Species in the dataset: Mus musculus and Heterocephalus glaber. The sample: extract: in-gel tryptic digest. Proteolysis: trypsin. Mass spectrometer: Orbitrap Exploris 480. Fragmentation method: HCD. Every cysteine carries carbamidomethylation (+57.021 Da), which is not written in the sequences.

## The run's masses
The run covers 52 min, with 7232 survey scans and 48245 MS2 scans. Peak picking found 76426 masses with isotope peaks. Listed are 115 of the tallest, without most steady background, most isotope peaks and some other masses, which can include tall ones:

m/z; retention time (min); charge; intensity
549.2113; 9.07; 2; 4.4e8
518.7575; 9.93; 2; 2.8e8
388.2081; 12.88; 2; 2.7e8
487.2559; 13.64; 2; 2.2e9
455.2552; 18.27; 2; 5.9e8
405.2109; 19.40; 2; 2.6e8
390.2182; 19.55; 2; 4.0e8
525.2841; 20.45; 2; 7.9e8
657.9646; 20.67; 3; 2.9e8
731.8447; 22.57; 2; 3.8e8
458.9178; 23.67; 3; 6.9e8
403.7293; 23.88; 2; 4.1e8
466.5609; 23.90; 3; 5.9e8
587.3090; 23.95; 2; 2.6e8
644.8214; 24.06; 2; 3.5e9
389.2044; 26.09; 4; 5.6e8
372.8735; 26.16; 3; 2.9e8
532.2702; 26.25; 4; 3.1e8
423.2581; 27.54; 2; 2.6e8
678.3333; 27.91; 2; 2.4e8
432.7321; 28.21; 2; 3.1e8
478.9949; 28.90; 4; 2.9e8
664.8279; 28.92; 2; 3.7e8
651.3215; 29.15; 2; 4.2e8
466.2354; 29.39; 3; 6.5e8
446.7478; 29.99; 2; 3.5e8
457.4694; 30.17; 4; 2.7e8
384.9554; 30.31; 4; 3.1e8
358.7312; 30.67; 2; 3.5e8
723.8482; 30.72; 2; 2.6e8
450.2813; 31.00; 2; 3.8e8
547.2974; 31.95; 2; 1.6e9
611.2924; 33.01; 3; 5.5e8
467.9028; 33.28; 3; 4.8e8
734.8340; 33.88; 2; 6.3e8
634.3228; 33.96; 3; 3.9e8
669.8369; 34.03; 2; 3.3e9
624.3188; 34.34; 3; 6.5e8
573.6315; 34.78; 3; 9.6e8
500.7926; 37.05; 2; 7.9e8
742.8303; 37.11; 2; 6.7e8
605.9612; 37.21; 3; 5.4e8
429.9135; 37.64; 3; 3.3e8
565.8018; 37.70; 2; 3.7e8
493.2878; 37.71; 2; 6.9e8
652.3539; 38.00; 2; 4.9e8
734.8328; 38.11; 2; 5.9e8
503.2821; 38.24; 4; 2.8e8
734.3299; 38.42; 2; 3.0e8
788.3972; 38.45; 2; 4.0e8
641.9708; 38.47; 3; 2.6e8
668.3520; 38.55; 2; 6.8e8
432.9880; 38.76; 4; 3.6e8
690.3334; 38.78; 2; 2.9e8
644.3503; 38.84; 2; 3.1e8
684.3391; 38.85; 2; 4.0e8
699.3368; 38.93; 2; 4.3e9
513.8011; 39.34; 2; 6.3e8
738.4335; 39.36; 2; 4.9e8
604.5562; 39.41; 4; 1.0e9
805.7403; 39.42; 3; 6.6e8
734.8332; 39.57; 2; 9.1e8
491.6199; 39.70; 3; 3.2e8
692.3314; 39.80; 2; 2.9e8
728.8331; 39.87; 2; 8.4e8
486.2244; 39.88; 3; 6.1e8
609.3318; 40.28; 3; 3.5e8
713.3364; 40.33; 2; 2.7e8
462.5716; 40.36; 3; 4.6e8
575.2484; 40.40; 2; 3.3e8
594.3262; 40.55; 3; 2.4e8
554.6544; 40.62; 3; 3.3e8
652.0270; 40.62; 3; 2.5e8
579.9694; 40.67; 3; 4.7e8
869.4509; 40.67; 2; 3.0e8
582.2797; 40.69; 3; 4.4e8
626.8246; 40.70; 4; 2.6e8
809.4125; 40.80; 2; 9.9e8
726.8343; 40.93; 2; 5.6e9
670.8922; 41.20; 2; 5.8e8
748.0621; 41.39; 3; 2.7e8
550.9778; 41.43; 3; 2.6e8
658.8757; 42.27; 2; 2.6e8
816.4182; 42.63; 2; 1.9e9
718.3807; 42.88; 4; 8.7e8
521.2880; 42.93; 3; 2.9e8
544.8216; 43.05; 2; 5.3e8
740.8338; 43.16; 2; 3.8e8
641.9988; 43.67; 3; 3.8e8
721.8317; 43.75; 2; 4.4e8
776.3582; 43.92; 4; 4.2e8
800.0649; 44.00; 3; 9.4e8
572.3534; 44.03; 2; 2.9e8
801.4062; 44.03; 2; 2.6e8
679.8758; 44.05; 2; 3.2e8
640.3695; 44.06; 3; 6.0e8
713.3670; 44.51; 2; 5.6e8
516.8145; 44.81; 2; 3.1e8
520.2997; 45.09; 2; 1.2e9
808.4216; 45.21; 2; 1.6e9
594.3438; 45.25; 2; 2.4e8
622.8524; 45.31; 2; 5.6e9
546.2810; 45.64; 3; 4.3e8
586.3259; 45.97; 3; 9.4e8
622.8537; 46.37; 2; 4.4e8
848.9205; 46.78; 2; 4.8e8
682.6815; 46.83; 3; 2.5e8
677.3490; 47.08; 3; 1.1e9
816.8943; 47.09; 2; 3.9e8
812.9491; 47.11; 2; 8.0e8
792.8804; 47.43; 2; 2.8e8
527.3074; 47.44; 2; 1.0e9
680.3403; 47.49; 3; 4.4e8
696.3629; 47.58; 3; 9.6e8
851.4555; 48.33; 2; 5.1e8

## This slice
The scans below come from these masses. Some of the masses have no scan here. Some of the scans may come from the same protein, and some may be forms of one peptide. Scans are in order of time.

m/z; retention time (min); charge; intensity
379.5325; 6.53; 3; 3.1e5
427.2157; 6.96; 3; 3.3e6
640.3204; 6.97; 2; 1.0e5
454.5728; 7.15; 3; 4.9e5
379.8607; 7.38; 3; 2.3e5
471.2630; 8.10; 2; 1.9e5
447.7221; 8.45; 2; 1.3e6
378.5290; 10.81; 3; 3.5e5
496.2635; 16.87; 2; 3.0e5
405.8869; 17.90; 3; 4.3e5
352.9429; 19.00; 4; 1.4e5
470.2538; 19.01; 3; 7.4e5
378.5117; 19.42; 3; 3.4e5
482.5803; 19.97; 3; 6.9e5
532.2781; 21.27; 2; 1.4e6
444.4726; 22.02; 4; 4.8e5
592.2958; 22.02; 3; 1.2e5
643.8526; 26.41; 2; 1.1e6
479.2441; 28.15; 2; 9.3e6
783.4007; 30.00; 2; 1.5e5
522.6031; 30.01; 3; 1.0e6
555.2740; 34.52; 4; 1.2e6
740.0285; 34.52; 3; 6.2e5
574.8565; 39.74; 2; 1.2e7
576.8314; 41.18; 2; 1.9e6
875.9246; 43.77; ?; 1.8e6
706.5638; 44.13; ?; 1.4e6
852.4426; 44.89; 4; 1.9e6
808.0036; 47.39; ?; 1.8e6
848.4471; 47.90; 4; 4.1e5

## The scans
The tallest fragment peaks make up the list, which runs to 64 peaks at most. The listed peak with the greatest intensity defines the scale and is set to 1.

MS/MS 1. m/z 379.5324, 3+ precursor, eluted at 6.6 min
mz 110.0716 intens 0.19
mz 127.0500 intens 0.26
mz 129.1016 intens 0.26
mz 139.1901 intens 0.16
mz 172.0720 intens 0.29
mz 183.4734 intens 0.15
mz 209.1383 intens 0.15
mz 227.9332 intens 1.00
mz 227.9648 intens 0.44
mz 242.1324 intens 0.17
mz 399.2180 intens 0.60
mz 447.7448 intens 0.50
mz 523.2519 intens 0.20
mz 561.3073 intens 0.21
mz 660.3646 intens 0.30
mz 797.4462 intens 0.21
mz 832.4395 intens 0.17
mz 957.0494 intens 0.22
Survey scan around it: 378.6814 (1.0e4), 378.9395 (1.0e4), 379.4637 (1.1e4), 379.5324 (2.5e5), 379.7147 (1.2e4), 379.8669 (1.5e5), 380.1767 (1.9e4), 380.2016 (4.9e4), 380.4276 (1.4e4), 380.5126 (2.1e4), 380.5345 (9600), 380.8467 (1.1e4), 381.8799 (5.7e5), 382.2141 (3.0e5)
Likeliest peptide: GNAPHVNDKGK
Conf.: near certain
From: Basigin (Bsg, A0AAX6Q4T9, Heterocephalus glaber)
Annotated peaks: 660.3646 is y6+; 399.2180 is y7++; 447.7448 is y8++; 172.0720 is b2+; 129.1016 is y1-H2O+; 110.0716 is imm(H)

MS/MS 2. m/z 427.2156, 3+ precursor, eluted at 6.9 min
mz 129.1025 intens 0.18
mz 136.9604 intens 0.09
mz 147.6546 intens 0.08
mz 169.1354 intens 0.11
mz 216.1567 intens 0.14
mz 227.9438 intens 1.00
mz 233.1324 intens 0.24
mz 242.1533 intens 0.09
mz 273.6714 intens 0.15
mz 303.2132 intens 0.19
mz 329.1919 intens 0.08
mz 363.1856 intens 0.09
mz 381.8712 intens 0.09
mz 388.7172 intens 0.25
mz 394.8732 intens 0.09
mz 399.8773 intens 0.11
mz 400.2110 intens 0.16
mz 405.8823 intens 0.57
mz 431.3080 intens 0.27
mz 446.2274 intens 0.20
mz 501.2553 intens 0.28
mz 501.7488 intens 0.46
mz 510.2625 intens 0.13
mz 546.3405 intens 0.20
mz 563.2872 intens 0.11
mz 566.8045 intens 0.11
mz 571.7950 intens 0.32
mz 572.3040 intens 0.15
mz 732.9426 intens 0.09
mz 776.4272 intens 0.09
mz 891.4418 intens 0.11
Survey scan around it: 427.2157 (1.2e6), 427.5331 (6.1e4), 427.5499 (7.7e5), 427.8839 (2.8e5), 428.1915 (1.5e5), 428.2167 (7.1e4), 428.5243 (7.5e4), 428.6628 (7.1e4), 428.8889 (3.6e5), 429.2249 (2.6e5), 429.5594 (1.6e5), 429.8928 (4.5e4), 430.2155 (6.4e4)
Likeliest peptide: M[Oxidation]LQDTEDKRK
Conf.: near certain
From: Wiskott-Aldrich syndrome protein family member (Wasf3, A0AAX6PN52, Heterocephalus glaber) (or a close relative)
Annotated peaks: 303.2132 is y2+; 431.3080 is y3+; 216.1567 is y3++; 546.3405 is y4+; 273.6714 is y4++; 776.4272 is y6+; 388.7172 is y6++; 891.4418 is y7+; 446.2274 is y7++; 510.2625 is y8++; 566.8045 is y9++; 129.1025 is y1-H2O+; 329.1919 is y5-H2O++; 501.2553 is y8-H2O++; 501.7488 is y8-NH3++; 233.1324 is a2+; 405.8823 is prec-CH4SO+++

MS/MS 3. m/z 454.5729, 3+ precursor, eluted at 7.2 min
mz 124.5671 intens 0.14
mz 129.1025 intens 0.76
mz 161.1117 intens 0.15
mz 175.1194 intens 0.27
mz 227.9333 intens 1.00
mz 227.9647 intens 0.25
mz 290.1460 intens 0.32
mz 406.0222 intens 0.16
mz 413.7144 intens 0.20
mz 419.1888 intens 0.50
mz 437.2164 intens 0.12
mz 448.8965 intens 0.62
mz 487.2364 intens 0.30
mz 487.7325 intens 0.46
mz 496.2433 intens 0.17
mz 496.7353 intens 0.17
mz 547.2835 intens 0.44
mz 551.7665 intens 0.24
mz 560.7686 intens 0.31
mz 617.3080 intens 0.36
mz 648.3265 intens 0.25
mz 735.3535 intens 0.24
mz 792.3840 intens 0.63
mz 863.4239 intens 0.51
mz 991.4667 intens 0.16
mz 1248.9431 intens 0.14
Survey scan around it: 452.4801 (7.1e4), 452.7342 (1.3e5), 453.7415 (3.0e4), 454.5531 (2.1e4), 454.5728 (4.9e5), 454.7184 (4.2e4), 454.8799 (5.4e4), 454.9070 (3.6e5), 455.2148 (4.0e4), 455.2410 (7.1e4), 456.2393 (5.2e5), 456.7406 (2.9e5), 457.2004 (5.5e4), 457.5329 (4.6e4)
Likeliest peptide: KLEQAGSTKEDR
Conf.: near certain
From: Wiskott-Aldrich syndrome protein family member (Wasf3, A0AAX6PN52, Heterocephalus glaber)
Annotated peaks: 175.1194 is y1+; 290.1460 is y2+; 419.1888 is y3+; 547.2835 is y4+; 648.3265 is y5+; 792.3840 is y7+; 863.4239 is y8+; 496.2433 is y9++; 560.7686 is y10++; 617.3080 is y11++; 487.2364 is y9-H2O++; 487.7325 is y9-NH3++; 551.7665 is y10-H2O++; 448.8965 is prec-NH3+++

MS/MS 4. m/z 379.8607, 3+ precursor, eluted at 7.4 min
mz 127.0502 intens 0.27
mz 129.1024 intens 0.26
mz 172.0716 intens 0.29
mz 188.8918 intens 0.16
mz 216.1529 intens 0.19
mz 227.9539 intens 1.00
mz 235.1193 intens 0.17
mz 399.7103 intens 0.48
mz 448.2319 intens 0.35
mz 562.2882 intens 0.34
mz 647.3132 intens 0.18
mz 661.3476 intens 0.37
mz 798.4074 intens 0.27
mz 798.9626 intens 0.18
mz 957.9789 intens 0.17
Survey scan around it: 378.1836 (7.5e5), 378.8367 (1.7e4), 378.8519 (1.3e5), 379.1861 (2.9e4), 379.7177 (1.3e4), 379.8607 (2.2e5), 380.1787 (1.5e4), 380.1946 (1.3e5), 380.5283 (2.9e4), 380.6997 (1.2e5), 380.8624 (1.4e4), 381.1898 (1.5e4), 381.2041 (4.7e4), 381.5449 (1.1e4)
Relative to scan 1, this peptide measures about 0.98 Da heavier. Shared peaks include scan 1's b2+. Shifted by that mass, divided by the ion's charge: scan 1's y6+ to 661.3476, y7++ to 399.7103, y8++ to 448.2319.
Likeliest peptide: GNAPHVN[Deamidated]DKGK
Conf.: near certain
From: Basigin (Bsg, A0AAX6Q4T9, Heterocephalus glaber)
Annotated peaks: 562.2882 is y5+; 661.3476 is y6+; 798.4074 is y7+; 399.7103 is y7++; 448.2319 is y8++; 172.0716 is b2+; 129.1024 is y1-H2O+; 235.1193 is int PH

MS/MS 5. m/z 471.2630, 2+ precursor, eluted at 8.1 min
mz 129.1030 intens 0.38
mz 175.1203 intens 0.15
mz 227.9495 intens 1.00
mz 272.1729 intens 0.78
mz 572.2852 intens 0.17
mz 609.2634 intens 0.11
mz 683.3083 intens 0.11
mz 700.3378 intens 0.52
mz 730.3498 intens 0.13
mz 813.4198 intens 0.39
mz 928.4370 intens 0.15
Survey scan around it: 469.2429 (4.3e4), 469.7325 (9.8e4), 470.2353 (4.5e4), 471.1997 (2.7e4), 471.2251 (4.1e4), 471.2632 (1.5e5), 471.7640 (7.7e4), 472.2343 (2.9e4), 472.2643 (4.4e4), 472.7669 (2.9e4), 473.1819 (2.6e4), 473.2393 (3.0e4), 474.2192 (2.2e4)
Likeliest peptide: KLQGNEPR
Conf.: near certain
From: Kinesin light chain (Klc4, G5BNL4, Heterocephalus glaber)
Annotated peaks: 175.1203 is y1+; 272.1729 is y2+; 572.2852 is y5+; 700.3378 is y6+; 813.4198 is y7+; 683.3083 is y6-NH3+

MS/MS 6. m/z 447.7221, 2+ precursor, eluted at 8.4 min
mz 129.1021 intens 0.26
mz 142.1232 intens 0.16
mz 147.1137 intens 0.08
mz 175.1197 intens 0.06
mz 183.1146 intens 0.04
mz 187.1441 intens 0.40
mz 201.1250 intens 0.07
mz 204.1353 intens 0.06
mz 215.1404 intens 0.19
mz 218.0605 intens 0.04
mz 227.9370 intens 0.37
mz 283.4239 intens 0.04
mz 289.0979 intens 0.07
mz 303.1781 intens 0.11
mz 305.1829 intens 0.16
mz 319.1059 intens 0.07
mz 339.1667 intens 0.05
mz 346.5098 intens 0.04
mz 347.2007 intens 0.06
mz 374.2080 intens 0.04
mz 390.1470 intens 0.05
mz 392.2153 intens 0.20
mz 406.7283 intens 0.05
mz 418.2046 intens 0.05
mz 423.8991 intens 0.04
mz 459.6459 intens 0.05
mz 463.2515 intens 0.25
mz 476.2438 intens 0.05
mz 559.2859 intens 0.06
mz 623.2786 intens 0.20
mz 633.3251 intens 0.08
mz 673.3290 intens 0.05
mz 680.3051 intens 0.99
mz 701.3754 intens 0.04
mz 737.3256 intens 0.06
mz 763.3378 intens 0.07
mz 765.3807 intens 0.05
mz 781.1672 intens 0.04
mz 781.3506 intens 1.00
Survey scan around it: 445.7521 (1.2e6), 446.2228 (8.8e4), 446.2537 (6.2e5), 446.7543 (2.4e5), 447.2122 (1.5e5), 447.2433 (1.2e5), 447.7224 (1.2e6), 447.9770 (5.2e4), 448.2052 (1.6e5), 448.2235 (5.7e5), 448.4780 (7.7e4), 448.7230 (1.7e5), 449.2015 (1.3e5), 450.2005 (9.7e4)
Likeliest peptide: ITGCASTGK
Conf.: near certain
From: T-complex protein 1 subunit delta (CCT4, A0A0P6IXA3, Heterocephalus glaber)
Annotated peaks: 147.1137 is y1+; 204.1353 is y2+; 305.1829 is y3+; 392.2153 is y4+; 463.2515 is y5+; 623.2786 is y6+; 680.3051 is y7+; 781.3506 is y8+; 215.1404 is b2+; 129.1021 is y1-H2O+; 374.2080 is y4-H2O+; 763.3378 is y8-H2O+; 187.1441 is a2+; 218.0605 is int GC; 289.0979 is int GCA; 319.1059 is int TGC; 390.1470 is int TGCA

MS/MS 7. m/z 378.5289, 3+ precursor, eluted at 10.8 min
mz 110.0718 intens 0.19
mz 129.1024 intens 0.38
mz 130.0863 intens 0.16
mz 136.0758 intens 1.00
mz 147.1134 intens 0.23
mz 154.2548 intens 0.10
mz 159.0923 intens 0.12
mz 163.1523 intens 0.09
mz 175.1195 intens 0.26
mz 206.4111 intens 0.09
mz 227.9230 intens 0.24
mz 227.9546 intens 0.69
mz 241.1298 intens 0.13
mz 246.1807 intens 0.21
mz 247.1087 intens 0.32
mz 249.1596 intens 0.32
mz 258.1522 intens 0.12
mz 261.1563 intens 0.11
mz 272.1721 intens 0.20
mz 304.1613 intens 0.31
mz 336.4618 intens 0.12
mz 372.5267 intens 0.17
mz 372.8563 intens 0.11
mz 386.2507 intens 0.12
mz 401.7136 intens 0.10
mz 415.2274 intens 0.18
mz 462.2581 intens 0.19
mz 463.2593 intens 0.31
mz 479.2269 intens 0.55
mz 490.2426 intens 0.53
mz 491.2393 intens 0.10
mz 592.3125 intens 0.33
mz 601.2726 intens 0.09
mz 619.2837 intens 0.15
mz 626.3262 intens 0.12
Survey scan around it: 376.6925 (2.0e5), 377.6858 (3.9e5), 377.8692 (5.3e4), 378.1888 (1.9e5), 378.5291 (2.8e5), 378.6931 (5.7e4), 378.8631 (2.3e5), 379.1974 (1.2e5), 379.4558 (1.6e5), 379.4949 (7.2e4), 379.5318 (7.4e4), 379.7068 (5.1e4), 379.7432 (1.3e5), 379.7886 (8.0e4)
Likeliest peptide: TRKEEWER
Conf.: very likely
From: Wiskott-Aldrich syndrome protein family member (Wasf3, A0AAX6PN52, Heterocephalus glaber)
Annotated peaks: 175.1195 is y1+; 304.1613 is y2+; 490.2426 is y3+; 619.2837 is y4+; 258.1522 is b2+; 386.2507 is b3+; 601.2726 is y4-H2O+; 241.1298 is b2-NH3+; 626.3262 is b5-H2O+; 372.5267 is prec-H2O+++; 372.8563 is prec-NH3+++; 159.0923 is imm(W)

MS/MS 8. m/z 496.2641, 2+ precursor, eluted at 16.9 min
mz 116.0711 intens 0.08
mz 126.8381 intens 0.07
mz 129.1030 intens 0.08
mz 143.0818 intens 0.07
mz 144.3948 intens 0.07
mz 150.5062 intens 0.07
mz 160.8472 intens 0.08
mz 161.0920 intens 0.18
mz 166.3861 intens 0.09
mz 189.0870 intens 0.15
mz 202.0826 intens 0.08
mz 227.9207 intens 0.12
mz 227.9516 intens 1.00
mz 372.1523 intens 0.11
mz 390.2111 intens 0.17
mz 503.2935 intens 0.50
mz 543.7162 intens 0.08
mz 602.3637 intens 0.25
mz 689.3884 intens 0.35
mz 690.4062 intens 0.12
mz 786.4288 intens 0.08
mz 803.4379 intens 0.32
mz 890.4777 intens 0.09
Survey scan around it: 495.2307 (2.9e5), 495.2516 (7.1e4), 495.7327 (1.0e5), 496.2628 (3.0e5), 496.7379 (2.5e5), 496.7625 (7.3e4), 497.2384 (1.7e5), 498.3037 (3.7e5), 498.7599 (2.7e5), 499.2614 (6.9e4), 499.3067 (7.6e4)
Likeliest peptide: TSNSVLQSR
Conf.: near certain
From: MKL/myocardin-like protein 2 isoform X1 (Mkl2, A0AAX6PPK2, Heterocephalus glaber)
Annotated peaks: 390.2111 is y3+; 503.2935 is y4+; 602.3637 is y5+; 689.3884 is y6+; 803.4379 is y7+; 890.4777 is y8+; 189.0870 is b2+; 372.1523 is b4-H2O+; 161.0920 is a2+; 202.0826 is int SN

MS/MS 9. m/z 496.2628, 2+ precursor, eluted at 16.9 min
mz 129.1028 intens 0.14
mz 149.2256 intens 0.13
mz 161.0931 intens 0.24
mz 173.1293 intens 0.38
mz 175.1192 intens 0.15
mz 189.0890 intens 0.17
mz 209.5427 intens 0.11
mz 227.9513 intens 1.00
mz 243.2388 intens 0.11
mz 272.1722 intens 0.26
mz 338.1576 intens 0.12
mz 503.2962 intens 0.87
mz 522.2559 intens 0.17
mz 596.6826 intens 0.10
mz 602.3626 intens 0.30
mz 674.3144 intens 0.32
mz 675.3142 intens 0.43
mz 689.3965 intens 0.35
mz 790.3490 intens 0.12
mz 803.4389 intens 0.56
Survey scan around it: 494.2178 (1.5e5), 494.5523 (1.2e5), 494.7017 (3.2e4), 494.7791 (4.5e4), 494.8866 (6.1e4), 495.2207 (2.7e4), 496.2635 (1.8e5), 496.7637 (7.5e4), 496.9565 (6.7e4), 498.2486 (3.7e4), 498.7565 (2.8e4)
The same precursor as scan 8 and at about the same time. Shared peaks include scan 8's b2+, y4+, y5+, y6+ and y7+.
Likeliest peptide: TSNSVLQSR
Conf.: near certain
From: MKL/myocardin-like protein 2 isoform X1 (Mkl2, A0AAX6PPK2, Heterocephalus glaber)
Annotated peaks: 175.1192 is y1+; 503.2962 is y4+; 602.3626 is y5+; 689.3965 is y6+; 803.4389 is y7+; 189.0890 is b2+; 161.0931 is a2+

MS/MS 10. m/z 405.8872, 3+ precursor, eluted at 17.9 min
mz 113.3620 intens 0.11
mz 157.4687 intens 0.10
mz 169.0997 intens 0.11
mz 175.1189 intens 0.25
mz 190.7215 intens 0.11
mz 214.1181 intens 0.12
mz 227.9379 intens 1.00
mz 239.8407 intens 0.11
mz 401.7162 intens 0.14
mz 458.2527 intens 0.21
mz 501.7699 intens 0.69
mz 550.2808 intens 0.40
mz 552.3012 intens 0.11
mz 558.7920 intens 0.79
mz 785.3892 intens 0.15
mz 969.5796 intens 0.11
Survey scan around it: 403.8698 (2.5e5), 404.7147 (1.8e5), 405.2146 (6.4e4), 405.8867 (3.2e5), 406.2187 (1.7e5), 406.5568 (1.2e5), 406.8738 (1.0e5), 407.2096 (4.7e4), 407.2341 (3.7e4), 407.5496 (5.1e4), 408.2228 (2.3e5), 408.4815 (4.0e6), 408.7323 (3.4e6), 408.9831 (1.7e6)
Likeliest peptide: VNSLQERVDR
Conf.: near certain
From: Actin-binding protein WASF1 (Wasf1, Q8R5H6, Mus musculus)
Annotated peaks: 175.1189 is y1+; 401.7162 is y6++; 458.2527 is y7++; 501.7699 is y8++; 558.7920 is y9++; 214.1181 is b2+; 785.3892 is y6-NH3+; 550.2808 is y9-NH3++

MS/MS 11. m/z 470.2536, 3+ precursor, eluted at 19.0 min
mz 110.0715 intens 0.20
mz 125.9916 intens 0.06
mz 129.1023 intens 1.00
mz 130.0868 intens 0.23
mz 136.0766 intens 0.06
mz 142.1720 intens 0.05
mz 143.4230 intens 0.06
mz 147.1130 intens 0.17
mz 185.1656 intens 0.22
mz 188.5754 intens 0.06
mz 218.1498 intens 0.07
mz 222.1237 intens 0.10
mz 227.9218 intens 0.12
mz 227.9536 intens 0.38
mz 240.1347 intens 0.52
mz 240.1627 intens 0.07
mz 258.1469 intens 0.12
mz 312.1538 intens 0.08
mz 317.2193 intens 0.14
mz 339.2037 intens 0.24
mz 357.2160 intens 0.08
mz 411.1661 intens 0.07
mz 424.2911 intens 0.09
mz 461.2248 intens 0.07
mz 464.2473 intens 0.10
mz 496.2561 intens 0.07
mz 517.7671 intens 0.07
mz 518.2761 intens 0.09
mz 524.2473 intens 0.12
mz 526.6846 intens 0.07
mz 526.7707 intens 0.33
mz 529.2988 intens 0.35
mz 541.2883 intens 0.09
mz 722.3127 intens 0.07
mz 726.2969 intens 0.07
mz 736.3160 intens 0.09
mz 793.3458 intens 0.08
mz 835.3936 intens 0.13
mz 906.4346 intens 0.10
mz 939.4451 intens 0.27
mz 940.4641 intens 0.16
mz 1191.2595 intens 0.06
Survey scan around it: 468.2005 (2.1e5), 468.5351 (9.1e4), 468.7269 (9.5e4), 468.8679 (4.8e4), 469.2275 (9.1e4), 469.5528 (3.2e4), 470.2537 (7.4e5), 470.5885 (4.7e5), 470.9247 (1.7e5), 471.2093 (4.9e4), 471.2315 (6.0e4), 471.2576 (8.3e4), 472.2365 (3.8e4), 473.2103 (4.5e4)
Likeliest peptide: EKVLGTDHPDVAK
Conf.: near certain
From: Kinesin light chain (Klc4, G5BNL4, Heterocephalus glaber)
Annotated peaks: 147.1130 is y1+; 218.1498 is y2+; 317.2193 is y3+; 529.2988 is y5+; 939.4451 is y9+; 526.7707 is y10++; 258.1469 is b2+; 357.2160 is b3+; 129.1023 is y1-H2O+; 130.0868 is y1-NH3+; 461.2248 is y9-H2O++; 517.7671 is y10-H2O++; 240.1347 is b2-H2O+; 339.2037 is b3-H2O+; 464.2473 is prec-H2O+++; 312.1538 is int PDV; 411.1661 is int GTDH; 110.0715 is imm(H)

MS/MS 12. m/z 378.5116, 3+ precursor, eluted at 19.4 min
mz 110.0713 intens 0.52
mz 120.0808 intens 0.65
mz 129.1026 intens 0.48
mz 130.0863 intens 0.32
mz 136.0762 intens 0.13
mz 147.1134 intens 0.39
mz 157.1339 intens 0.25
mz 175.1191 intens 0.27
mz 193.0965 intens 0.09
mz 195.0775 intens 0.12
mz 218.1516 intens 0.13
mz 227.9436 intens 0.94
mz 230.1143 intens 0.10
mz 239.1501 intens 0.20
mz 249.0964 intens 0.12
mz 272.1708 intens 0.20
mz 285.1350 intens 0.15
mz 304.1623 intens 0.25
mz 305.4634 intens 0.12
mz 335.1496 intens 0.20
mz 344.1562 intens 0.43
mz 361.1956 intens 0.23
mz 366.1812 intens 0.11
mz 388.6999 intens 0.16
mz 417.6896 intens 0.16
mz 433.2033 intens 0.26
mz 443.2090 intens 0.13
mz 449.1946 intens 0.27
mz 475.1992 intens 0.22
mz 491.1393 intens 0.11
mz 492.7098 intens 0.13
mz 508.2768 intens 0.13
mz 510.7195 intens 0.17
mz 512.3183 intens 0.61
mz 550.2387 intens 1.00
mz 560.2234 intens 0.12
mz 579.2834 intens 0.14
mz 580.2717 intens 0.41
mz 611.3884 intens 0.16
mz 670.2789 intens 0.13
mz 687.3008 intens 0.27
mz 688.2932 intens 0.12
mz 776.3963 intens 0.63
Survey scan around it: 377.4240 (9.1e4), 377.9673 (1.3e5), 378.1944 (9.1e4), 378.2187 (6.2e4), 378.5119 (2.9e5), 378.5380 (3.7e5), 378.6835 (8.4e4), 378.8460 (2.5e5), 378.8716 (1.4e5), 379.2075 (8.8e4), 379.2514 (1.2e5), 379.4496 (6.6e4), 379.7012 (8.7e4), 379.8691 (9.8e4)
Likeliest peptide: LADFHTNCR
Conf.: near certain
From: GDNF family receptor alpha-2 (GW7_20715, G5B9N9, Heterocephalus glaber)
Annotated peaks: 175.1191 is y1+; 335.1496 is y2+; 449.1946 is y3+; 550.2387 is y4+; 687.3008 is y5+; 344.1562 is y5++; 417.6896 is y6++; 475.1992 is y7++; 510.7195 is y8++; 670.2789 is y5-NH3+; 157.1339 is a2+; 110.0713 is imm(H); 120.0808 is imm(F)

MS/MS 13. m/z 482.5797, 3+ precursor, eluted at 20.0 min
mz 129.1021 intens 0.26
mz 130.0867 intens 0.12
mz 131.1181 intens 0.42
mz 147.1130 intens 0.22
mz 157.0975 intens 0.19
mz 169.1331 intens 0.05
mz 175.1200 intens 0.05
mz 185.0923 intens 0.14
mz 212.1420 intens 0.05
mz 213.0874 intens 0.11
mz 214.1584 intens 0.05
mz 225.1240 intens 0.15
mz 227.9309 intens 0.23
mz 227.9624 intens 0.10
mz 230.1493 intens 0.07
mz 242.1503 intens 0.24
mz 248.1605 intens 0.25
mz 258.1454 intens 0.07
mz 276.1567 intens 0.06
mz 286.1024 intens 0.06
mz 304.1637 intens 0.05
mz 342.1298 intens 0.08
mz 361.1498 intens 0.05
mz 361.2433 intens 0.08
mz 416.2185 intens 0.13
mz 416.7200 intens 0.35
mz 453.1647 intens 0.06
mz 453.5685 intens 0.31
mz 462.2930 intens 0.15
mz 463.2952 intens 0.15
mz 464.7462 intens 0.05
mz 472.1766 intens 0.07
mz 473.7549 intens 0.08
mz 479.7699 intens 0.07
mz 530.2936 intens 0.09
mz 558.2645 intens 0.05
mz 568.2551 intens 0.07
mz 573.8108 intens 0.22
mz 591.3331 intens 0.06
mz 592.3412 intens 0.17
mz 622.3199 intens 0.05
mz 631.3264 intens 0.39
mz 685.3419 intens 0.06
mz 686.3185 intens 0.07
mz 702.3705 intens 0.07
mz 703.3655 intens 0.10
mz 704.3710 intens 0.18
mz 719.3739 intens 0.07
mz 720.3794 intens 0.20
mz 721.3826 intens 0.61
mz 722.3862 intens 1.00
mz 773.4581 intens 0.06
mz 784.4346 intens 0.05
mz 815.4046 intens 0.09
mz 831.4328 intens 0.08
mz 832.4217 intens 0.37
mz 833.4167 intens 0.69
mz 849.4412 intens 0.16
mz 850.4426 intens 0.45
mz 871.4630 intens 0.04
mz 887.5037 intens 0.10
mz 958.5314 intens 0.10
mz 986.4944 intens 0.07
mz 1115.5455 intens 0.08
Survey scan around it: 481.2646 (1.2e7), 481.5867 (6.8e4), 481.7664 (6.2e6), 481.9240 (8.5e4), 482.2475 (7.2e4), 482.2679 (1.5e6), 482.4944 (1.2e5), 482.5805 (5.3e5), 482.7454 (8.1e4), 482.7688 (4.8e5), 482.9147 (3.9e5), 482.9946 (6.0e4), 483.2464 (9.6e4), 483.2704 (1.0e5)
Likeliest peptide: SPDSTANVRIEEK
Conf.: near certain
From: SLIT-ROBO Rho GTPase-activating protein 2 (Srgap2, Q91Z67, Mus musculus)
Annotated peaks: 147.1130 is y1+; 276.1567 is y2+; 773.4581 is y6+; 887.5037 is y7+; 958.5314 is y8+; 479.7699 is y8++; 530.2936 is y9++; 573.8108 is y10++; 631.3264 is y11++; 453.5685 is y12+++; 185.0923 is b2+; 129.1021 is y1-H2O+; 130.0867 is y1-NH3+; 258.1454 is y2-H2O+; 622.3199 is y11-H2O++; 157.0975 is a2+
Probably mixed in: LQEETLTK (2+, m/z 481.27): 242.1503 is b2+; 248.1605 is y2+; 361.2433 is y3+; 462.2930 is y4+; 591.3331 is y5+; 720.3794 is y6+

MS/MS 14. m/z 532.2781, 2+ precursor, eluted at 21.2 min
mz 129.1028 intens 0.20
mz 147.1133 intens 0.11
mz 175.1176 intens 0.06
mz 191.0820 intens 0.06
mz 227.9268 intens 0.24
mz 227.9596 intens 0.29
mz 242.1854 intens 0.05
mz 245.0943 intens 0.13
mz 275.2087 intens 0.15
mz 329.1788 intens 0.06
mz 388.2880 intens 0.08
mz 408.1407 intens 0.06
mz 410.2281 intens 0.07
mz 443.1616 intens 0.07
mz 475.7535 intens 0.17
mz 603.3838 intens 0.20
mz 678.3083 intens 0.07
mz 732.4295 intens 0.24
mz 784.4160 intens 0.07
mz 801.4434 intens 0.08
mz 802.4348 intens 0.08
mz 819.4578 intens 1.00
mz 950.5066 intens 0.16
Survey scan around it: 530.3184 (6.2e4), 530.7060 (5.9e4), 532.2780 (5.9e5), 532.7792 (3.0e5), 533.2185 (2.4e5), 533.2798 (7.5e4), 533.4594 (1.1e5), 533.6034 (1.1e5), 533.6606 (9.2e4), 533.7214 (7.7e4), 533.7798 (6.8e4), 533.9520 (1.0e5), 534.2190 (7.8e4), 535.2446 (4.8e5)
Likeliest peptide: [Acetyl]-AMSESQLKK
Conf.: near certain
From: Tumor susceptibility 101 protein (TSG101, G5AKA1, Heterocephalus glaber)
Annotated peaks: 147.1133 is y1+; 275.2087 is y2+; 388.2880 is y3+; 603.3838 is y5+; 732.4295 is y6+; 819.4578 is y7+; 410.2281 is y7++; 950.5066 is y8+; 475.7535 is y8++; 245.0943 is b2+; 129.1028 is y1-H2O+; 801.4434 is y7-H2O+; 802.4348 is y7-NH3+; 443.1616 is b4-H2O+; 242.1854 is int LK

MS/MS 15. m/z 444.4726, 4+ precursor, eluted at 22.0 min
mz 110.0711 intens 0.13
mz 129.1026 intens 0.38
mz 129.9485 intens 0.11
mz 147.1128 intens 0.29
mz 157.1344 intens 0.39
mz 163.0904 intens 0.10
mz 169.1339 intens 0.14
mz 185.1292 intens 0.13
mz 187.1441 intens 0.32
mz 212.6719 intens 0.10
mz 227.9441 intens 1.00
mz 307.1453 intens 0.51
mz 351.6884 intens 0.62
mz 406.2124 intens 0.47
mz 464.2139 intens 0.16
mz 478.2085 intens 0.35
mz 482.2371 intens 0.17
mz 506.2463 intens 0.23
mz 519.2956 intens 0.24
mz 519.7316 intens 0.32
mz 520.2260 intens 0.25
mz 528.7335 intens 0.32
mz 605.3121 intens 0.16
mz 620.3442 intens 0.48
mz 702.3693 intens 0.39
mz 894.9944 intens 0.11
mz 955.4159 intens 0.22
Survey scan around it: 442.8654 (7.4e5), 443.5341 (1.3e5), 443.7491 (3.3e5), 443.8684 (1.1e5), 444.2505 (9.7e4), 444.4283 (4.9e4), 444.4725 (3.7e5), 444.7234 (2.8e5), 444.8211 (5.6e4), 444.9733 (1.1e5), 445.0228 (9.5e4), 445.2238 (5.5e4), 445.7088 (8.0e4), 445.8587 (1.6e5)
Likeliest peptide: KSEHASEGETVTLVCK
Conf.: near certain
From: Basigin (Bsg, A0AAX6Q4T9, Heterocephalus glaber)
Annotated peaks: 147.1128 is y1+; 307.1453 is y2+; 406.2124 is y3+; 519.2956 is y4+; 620.3442 is y5+; 482.2371 is b4+; 955.4159 is b9+; 478.2085 is b9++; 528.7335 is b10++; 129.1026 is y1-H2O+; 519.7316 is b10-H2O++; 520.2260 is b10-NH3++; 110.0711 is imm(H)

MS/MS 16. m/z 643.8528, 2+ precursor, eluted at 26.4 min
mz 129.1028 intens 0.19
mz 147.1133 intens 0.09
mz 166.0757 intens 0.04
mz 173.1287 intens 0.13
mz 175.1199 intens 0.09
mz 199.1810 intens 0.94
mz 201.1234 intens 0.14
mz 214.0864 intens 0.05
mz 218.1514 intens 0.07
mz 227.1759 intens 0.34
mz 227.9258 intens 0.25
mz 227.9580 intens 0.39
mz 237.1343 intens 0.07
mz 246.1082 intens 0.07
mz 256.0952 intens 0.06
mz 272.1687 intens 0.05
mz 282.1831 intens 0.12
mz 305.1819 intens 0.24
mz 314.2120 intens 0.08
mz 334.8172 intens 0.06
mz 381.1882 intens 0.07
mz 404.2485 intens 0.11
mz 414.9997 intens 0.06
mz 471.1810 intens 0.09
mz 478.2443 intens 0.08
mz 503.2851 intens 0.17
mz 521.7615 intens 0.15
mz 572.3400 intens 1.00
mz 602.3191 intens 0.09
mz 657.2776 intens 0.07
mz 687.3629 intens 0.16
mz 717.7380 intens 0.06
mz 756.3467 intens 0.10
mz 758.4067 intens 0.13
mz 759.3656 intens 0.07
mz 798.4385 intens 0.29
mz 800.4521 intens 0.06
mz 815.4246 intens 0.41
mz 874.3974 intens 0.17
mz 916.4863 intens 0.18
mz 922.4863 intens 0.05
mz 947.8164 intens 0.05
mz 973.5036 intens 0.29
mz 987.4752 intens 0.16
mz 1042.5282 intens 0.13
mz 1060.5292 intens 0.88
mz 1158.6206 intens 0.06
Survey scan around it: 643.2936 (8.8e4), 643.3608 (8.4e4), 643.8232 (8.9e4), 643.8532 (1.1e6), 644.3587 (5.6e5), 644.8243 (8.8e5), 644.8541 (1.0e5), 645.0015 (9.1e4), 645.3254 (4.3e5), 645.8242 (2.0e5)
Likeliest peptide: ILSGTGADPAVSAK
Conf.: near certain
From: GDNF family receptor alpha-2 (GW7_20715, G5B9N9, Heterocephalus glaber)
Annotated peaks: 147.1133 is y1+; 218.1514 is y2+; 305.1819 is y3+; 404.2485 is y4+; 572.3400 is y6+; 687.3629 is y7+; 758.4067 is y8+; 815.4246 is y9+; 916.4863 is y10+; 973.5036 is y11+; 1060.5292 is y12+; 227.1759 is b2+; 314.2120 is b3+; 129.1028 is y1-H2O+; 201.1234 is y2-NH3+; 478.2443 is y11-H2O++; 1042.5282 is y12-H2O+; 521.7615 is y12-H2O++; 199.1810 is a2+; 246.1082 is int SGT

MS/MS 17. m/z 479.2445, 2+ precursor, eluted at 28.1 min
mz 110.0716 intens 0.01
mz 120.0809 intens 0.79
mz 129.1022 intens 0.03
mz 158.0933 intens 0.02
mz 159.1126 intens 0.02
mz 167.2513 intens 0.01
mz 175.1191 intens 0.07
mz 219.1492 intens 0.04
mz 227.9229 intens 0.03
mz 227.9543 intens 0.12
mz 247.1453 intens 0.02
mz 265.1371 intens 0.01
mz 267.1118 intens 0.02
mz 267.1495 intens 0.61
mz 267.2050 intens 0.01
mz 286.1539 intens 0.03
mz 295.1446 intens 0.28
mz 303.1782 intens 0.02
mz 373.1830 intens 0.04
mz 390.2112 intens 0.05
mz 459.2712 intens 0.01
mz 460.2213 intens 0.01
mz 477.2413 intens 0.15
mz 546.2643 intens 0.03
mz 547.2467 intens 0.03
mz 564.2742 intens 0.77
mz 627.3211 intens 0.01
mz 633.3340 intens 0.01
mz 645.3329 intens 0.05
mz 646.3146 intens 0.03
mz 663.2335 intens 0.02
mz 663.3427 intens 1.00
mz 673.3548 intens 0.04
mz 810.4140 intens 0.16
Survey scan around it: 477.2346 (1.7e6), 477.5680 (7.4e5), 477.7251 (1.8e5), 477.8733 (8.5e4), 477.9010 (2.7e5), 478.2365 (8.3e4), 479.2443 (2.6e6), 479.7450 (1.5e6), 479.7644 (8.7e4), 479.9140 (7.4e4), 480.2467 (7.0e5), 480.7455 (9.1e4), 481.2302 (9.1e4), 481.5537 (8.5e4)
Likeliest peptide: FFVSSSGAR
Conf.: near certain
From: Basigin (Bsg, A0AAX6Q4T9, Heterocephalus glaber)
Annotated peaks: 175.1191 is y1+; 303.1782 is y3+; 390.2112 is y4+; 477.2413 is y5+; 564.2742 is y6+; 663.3427 is y7+; 810.4140 is y8+; 295.1446 is b2+; 158.0933 is y1-NH3+; 286.1539 is y3-NH3+; 373.1830 is y4-NH3+; 546.2643 is y6-H2O+; 547.2467 is y6-NH3+; 645.3329 is y7-H2O+; 646.3146 is y7-NH3+; 267.1495 is a2+; 219.1492 is int FV-CO; 247.1453 is int FV; 120.0809 is imm(F)

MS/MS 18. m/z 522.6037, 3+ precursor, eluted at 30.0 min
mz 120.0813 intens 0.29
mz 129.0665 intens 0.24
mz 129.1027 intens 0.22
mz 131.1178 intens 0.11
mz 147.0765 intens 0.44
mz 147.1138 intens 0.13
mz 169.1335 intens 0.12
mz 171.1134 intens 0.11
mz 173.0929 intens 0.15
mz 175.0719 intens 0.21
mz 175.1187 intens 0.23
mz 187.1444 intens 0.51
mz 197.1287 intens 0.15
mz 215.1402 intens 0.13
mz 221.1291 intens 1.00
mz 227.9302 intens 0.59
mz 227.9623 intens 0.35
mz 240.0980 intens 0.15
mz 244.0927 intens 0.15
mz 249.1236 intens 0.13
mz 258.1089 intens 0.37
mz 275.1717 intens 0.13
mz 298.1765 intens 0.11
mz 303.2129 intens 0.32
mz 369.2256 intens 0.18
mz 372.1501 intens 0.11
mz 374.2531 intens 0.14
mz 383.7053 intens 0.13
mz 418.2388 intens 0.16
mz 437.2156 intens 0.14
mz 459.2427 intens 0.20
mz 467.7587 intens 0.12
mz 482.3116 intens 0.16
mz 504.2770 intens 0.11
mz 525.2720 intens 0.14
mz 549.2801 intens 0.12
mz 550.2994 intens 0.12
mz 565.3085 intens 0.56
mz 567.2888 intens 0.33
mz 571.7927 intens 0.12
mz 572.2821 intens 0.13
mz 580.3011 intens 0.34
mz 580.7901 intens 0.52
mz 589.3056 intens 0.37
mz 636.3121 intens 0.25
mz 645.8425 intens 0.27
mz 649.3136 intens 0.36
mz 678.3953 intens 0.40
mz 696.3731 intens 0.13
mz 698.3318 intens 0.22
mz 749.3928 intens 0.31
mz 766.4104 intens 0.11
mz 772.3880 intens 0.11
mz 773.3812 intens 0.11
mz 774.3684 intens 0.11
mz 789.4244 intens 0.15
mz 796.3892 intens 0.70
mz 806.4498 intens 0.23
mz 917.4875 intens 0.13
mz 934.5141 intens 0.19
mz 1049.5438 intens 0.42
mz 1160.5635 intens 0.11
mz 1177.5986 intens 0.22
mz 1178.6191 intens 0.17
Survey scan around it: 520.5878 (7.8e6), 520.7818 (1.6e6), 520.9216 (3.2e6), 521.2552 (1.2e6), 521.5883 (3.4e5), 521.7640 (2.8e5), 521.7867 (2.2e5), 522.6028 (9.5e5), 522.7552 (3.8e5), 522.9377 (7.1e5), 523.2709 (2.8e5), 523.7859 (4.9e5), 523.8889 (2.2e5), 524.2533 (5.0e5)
Likeliest peptide: SSTIQDQQLFDRK
Conf.: near certain
From: Actin-binding protein WASF1 (Wasf1, Q8R5H6, Mus musculus)
Annotated peaks: 147.1138 is y1+; 303.2129 is y2+; 418.2388 is y3+; 565.3085 is y4+; 678.3953 is y5+; 806.4498 is y6+; 934.5141 is y7+; 467.7587 is y7++; 1049.5438 is y8+; 525.2720 is y8++; 1177.5986 is y9+; 589.3056 is y9++; 645.8425 is y10++; 696.3731 is y11++; 175.0719 is b2+; 129.1027 is y1-H2O+; 789.4244 is y6-NH3+; 917.4875 is y7-NH3+; 459.2427 is y7-NH3++; 1160.5635 is y9-NH3+; 580.3011 is y9-H2O++; 580.7901 is y9-NH3++; 258.1089 is b3-H2O+; 147.0765 is a2+; 187.1444 is int TI-CO; 197.1287 is int TI-H2O; 215.1402 is int TI; 244.0927 is int QD; 372.1501 is int QDQ; 120.0813 is imm(F)

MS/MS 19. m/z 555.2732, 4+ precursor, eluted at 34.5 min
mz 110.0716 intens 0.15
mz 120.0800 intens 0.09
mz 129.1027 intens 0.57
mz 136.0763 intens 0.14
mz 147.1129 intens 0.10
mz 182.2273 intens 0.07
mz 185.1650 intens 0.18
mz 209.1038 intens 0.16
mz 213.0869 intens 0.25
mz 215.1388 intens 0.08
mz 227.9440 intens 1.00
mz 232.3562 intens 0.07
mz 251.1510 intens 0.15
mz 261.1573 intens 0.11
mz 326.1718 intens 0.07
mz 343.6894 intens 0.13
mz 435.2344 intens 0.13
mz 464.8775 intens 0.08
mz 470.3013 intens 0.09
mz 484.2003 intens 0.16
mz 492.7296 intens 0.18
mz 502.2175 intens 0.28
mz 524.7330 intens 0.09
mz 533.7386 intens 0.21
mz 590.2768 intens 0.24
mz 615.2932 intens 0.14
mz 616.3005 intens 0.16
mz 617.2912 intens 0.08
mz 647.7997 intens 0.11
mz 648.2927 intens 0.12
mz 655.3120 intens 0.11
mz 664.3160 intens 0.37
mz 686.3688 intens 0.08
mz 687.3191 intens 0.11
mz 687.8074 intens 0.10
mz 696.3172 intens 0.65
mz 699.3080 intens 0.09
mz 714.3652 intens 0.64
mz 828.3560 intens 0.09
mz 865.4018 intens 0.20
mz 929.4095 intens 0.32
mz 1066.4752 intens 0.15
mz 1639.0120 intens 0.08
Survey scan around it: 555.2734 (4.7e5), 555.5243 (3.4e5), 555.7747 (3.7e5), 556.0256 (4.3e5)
Likeliest peptide: VLKEDELPDLHTEYQM[Oxidation]NK
Conf.: near certain
From: Basigin (Bsg, A0AAX6Q4T9, Heterocephalus glaber)
Annotated peaks: 147.1129 is y1+; 261.1573 is y2+; 699.3080 is y5+; 828.3560 is y6+; 929.4095 is y7+; 1066.4752 is y8+; 533.7386 is y8++; 590.2768 is y9++; 647.7997 is y10++; 696.3172 is y11++; 470.3013 is b4+; 714.3652 is b6+; 129.1027 is y1-H2O+; 865.4018 is y7-CH4SO+; 524.7330 is y8-H2O++; 664.3160 is y11-CH4SO++; 687.3191 is y11-H2O++; 687.8074 is y11-NH3++; 185.1650 is a2+; 213.0869 is int PD; 251.1510 is int LH; 326.1718 is int LPD; 502.2175 is int KEDE; 110.0716 is imm(H); 136.0763 is imm(Y)

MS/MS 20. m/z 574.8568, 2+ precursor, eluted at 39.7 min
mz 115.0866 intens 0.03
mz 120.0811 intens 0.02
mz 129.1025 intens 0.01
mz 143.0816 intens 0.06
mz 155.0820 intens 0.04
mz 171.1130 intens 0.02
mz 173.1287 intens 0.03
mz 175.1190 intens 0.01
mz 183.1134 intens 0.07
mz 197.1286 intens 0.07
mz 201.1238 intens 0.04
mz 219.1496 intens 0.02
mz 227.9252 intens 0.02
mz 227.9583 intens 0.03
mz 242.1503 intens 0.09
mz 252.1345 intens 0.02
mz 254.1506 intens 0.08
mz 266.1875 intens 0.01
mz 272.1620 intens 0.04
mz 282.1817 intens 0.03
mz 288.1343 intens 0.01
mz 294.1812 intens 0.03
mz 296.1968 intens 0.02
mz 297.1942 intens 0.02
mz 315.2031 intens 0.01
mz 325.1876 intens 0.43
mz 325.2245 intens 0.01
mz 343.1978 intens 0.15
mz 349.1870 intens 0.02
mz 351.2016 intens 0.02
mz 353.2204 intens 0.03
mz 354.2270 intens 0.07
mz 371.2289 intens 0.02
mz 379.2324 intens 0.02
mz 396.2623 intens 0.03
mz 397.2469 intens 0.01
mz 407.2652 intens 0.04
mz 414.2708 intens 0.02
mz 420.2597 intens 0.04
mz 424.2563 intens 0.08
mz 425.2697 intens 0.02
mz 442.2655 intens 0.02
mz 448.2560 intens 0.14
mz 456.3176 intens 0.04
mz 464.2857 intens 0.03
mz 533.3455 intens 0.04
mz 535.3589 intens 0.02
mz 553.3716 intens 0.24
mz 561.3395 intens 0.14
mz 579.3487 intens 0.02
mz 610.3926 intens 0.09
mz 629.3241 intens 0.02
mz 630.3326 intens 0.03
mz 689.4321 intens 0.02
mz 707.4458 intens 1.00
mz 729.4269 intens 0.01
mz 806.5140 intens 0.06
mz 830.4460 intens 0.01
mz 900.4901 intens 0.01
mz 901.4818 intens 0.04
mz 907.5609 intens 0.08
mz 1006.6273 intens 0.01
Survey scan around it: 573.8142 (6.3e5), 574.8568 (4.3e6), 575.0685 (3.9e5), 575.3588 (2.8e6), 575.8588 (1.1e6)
Likeliest peptide: AAVTVPGPPVIK
Conf.: near certain
From: Basigin (Bsg, A0AAX6Q4T9, Heterocephalus glaber)
Annotated peaks: 456.3176 is y4+; 553.3716 is y5+; 610.3926 is y6+; 707.4458 is y7+; 354.2270 is y7++; 806.5140 is y8+; 907.5609 is y9+; 1006.6273 is y10+; 143.0816 is b2+; 242.1503 is b3+; 343.1978 is b4+; 442.2655 is b5+; 129.1025 is y1-H2O+; 325.1876 is b4-H2O+; 424.2563 is b5-H2O+; 115.0866 is a2+; 315.2031 is a4+; 414.2708 is a5+; 155.0820 is int PG; 171.1130 is int AV; 173.1287 is int VT-CO; 183.1134 is int VT-H2O; 197.1286 is int VP; 201.1238 is int VT; 252.1345 is int PGP; 254.1506 is int VPG; 272.1620 is int AVT; 294.1812 is int PPV; 349.1870 is int PGPP; 351.2016 is int VPGP; 371.2289 is int AVTV; 397.2469 is int VTVP; 407.2652 is int PPVI; 448.2560 is int PGPPV; 561.3395 is int PGPPVI

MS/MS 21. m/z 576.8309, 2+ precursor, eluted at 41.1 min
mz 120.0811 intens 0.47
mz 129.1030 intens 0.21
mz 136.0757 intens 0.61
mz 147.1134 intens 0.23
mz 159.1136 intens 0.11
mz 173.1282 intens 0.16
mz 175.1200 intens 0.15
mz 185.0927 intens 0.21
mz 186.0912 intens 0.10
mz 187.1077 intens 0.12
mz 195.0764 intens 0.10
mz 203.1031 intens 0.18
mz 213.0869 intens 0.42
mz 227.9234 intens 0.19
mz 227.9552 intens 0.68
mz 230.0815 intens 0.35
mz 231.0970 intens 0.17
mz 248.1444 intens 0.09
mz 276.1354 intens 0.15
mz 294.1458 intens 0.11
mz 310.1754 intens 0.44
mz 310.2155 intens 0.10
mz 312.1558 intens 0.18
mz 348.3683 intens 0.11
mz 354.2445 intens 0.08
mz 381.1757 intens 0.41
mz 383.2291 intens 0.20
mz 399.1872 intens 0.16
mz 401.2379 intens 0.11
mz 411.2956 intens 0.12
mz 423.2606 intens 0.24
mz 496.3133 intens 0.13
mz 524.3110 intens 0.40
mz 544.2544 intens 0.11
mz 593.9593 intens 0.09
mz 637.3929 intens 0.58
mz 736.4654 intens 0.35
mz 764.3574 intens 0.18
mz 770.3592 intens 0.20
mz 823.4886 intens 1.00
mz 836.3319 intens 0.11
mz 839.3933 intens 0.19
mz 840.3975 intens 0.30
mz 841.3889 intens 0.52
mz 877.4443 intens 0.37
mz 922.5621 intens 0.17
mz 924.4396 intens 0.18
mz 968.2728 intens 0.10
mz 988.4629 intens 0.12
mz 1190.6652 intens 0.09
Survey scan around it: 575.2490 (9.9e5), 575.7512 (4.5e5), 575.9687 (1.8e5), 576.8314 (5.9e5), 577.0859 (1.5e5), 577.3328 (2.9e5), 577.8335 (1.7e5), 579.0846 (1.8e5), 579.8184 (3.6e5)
Likeliest peptide: ETVSVITLYK
Conf.: near certain
From: Tumor susceptibility 101 protein (TSG101, G5AKA1, Heterocephalus glaber)
Annotated peaks: 147.1134 is y1+; 310.1754 is y2+; 423.2606 is y3+; 524.3110 is y4+; 637.3929 is y5+; 736.4654 is y6+; 823.4886 is y7+; 922.5621 is y8+; 231.0970 is b2+; 129.1030 is y1-H2O+; 213.0869 is b2-H2O+; 312.1558 is b3-H2O+; 399.1872 is b4-H2O+; 203.1031 is a2+; 159.1136 is int VS-CO; 187.1077 is int VS; 401.2379 is int SVIT; 136.0757 is imm(Y)

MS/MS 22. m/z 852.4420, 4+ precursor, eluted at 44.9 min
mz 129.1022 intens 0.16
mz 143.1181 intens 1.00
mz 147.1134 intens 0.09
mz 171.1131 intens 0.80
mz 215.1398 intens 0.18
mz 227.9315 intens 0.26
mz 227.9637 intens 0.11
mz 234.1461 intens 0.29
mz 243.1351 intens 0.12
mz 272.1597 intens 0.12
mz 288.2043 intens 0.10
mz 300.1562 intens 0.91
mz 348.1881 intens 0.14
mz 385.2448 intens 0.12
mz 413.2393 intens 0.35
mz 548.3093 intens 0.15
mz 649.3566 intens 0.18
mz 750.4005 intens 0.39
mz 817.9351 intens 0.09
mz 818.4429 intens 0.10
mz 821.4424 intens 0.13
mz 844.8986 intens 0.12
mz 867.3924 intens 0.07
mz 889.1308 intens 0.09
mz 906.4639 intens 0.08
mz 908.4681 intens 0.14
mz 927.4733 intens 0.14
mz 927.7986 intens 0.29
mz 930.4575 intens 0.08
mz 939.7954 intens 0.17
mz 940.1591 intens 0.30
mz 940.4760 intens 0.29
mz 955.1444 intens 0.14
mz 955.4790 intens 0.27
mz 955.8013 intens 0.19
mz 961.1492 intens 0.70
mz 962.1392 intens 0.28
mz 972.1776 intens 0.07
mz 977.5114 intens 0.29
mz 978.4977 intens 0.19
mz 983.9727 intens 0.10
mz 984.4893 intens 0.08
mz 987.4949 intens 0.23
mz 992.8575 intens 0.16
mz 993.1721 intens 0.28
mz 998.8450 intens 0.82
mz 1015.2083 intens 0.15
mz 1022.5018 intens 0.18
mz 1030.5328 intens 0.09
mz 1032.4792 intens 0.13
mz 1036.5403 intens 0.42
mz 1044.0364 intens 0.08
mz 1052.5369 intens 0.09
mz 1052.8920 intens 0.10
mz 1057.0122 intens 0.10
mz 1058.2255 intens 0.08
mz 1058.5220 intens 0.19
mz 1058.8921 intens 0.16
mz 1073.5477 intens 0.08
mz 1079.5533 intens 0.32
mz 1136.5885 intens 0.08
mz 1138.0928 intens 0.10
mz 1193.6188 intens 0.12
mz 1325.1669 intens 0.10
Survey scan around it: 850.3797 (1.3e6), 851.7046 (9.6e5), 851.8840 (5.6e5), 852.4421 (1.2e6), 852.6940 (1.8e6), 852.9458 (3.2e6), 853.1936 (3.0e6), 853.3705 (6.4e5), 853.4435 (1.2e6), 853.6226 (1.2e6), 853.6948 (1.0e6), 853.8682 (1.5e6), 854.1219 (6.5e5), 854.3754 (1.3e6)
Likeliest peptide: GLEILTDM[Oxidation]SRPVELSDRETLLNSATTSLNSK
Conf.: near certain
From: T-complex protein 1 subunit delta (CCT4, A0A0P6IXA3, Heterocephalus glaber)
Annotated peaks: 147.1134 is y1+; 234.1461 is y2+; 348.1881 is y3+; 548.3093 is y5+; 649.3566 is y6+; 750.4005 is y7+; 821.4424 is y8+; 908.4681 is y9+; 1022.5018 is y10+; 817.9351 is y15++; 1138.0928 is y21++; 889.1308 is y24+++; 927.4733 is y25+++; 961.1492 is y26+++; 998.8450 is y27+++; 1036.5403 is y28+++; 1079.5533 is y29+++; 171.1131 is b2+; 300.1562 is b3+; 413.2393 is b4+; 1136.5885 is b20++; 1058.5220 is b29+++; 129.1022 is y1-H2O+; 143.1181 is a2+; 272.1597 is a3+; 385.2448 is a4+; 215.1398 is int LT; 243.1351 is int LE; 818.4429 is y15++ iso1

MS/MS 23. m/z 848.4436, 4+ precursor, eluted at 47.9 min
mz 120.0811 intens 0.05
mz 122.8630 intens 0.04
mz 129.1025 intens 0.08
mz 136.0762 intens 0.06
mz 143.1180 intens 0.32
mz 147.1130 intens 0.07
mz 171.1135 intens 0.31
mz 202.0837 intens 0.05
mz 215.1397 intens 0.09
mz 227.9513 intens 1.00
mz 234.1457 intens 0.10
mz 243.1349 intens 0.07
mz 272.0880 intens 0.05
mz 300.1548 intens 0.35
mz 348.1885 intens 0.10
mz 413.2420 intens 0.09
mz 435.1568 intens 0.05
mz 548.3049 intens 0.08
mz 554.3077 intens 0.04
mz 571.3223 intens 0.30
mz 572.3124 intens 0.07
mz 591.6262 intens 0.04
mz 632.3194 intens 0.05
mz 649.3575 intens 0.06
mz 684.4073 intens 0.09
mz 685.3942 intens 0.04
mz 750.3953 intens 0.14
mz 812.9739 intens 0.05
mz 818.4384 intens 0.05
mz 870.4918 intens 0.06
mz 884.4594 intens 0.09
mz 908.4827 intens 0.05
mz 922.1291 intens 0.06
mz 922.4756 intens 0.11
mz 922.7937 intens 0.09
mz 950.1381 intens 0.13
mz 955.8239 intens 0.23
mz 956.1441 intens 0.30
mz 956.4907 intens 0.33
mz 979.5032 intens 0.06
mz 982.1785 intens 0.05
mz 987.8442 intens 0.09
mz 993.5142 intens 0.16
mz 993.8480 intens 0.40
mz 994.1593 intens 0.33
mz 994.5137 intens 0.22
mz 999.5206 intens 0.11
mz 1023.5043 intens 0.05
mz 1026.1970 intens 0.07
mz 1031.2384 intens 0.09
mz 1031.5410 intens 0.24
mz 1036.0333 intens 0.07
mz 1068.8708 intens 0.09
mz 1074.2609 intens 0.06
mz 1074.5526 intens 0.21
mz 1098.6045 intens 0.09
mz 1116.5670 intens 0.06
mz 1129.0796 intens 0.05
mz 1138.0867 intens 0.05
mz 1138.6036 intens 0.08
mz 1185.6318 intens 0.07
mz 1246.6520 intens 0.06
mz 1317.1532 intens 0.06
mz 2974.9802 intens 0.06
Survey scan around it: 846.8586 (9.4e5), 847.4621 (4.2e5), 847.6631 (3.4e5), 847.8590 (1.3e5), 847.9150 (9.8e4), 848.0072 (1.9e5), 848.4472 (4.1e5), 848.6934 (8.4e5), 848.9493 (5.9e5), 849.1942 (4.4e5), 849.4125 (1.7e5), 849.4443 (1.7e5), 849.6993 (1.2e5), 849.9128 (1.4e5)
Compared with scan 22, the neutral mass is about 15.99 Da lighter. Recurring here: that scan's y1+, y2+, y3+, y5+, y6+, y7+, y9+ and y21++. Shifted by that mass, divided by the ion's charge: that scan's y25+++ to 922.1291, y26+++ to 955.8239, y27+++ to 993.5142.
Likeliest peptide: GLEILTDMSRPVELSDRETLLNSATTSLNSK
Conf.: very likely
From: T-complex protein 1 subunit delta (CCT4, A0A0P6IXA3, Heterocephalus glaber)
Annotated peaks: 147.1130 is y1+; 234.1457 is y2+; 348.1885 is y3+; 548.3049 is y5+; 649.3575 is y6+; 750.3953 is y7+; 908.4827 is y9+; 1138.0867 is y21++; 922.1291 is y25+++; 955.8239 is y26+++; 993.5142 is y27+++; 171.1135 is b2+; 300.1548 is b3+; 413.2420 is b4+; 1116.5670 is b10+; 129.1025 is y1-H2O+; 632.3194 is y6-NH3+; 1129.0796 is y21-H2O++; 143.1180 is a2+; 435.1568 is int TDMS; 993.8480 is y27+++ iso1

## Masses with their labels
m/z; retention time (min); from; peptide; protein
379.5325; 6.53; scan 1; GNAPHVNDKGK; Bsg
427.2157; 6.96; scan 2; M[Oxidation]LQDTEDKRK; Wasf3 (or a close relative)
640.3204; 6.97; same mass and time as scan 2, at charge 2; M[Oxidation]LQDTEDKRK; Wasf3 (or a close relative)
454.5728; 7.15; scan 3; KLEQAGSTKEDR; Wasf3
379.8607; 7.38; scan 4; GNAPHVN[Deamidated]DKGK; Bsg
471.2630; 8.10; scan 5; KLQGNEPR; Klc4
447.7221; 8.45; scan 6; ITGCASTGK; CCT4
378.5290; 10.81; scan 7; TRKEEWER; Wasf3
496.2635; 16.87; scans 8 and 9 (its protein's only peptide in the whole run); TSNSVLQSR; Mkl2 (rests on one peptide)
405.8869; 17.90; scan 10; VNSLQERVDR; Wasf1
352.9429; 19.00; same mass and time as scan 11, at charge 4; EKVLGTDHPDVAK; Klc4
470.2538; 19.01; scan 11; EKVLGTDHPDVAK; Klc4
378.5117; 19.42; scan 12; LADFHTNCR; GDNF family receptor alpha-2 (G5B9N9)
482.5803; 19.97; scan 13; SPDSTANVRIEEK; Srgap2
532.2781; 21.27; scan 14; [Acetyl]-AMSESQLKK; TSG101
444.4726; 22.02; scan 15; KSEHASEGETVTLVCK; Bsg
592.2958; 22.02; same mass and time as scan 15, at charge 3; KSEHASEGETVTLVCK; Bsg
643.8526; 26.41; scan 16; ILSGTGADPAVSAK; GDNF family receptor alpha-2 (G5B9N9)
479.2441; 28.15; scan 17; FFVSSSGAR; Bsg
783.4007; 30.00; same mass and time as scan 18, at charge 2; SSTIQDQQLFDRK; Wasf1
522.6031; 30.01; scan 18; SSTIQDQQLFDRK; Wasf1
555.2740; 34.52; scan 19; VLKEDELPDLHTEYQM[Oxidation]NK; Bsg
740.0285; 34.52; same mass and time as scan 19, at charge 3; VLKEDELPDLHTEYQM[Oxidation]NK; Bsg
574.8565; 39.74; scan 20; AAVTVPGPPVIK; Bsg
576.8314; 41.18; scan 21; ETVSVITLYK; TSG101
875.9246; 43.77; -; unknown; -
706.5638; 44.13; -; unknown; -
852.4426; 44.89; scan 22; GLEILTDM[Oxidation]SRPVELSDRETLLNSATTSLNSK; CCT4
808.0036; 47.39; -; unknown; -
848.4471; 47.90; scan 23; GLEILTDMSRPVELSDRETLLNSATTSLNSK; CCT4

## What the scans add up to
- Scans 1, 4, 15, 17, 19 and 20: 5 peptides of Basigin (Bsg, A0AAX6Q4T9, Heterocephalus glaber). These scans cover residues 177-194, 214-225, 229-244, 275-283 and 368-378 of its 386 residues.
- Scans 2, 3 and 7: 3 peptides of Wiskott-Aldrich syndrome protein family member (Wasf3, A0AAX6PN52, Heterocephalus glaber). These scans cover residues 165-174, 201-208 and 221-232 of its 501 residues. 1 of the peptides could also come from a close relative.
- Scans 5 and 11: 2 peptides of Kinesin light chain (Klc4, G5BNL4, Heterocephalus glaber). These scans cover residues 326-338 and 572-579 of its 619 residues.
- Scans 6, 22 and 23: 2 peptides of T-complex protein 1 subunit delta (CCT4, A0A0P6IXA3, Heterocephalus glaber). These scans cover residues 144-174 and 376-384 of its 539 residues.
- Scans 10 and 18: 2 peptides of Actin-binding protein WASF1 (Wasf1, Q8R5H6, Mus musculus). These scans cover residues 66-75 and 103-115 of its 559 residues.
- Scans 12 and 16: 2 peptides of GDNF family receptor alpha-2 (GW7_20715, G5B9N9, Heterocephalus glaber). These scans cover residues 206-219 and 330-338 of its 582 residues.
- Scans 14 and 21: 2 peptides of Tumor susceptibility 101 protein (TSG101, G5AKA1, Heterocephalus glaber). These scans cover residues 2-10 and 24-33 of its 391 residues.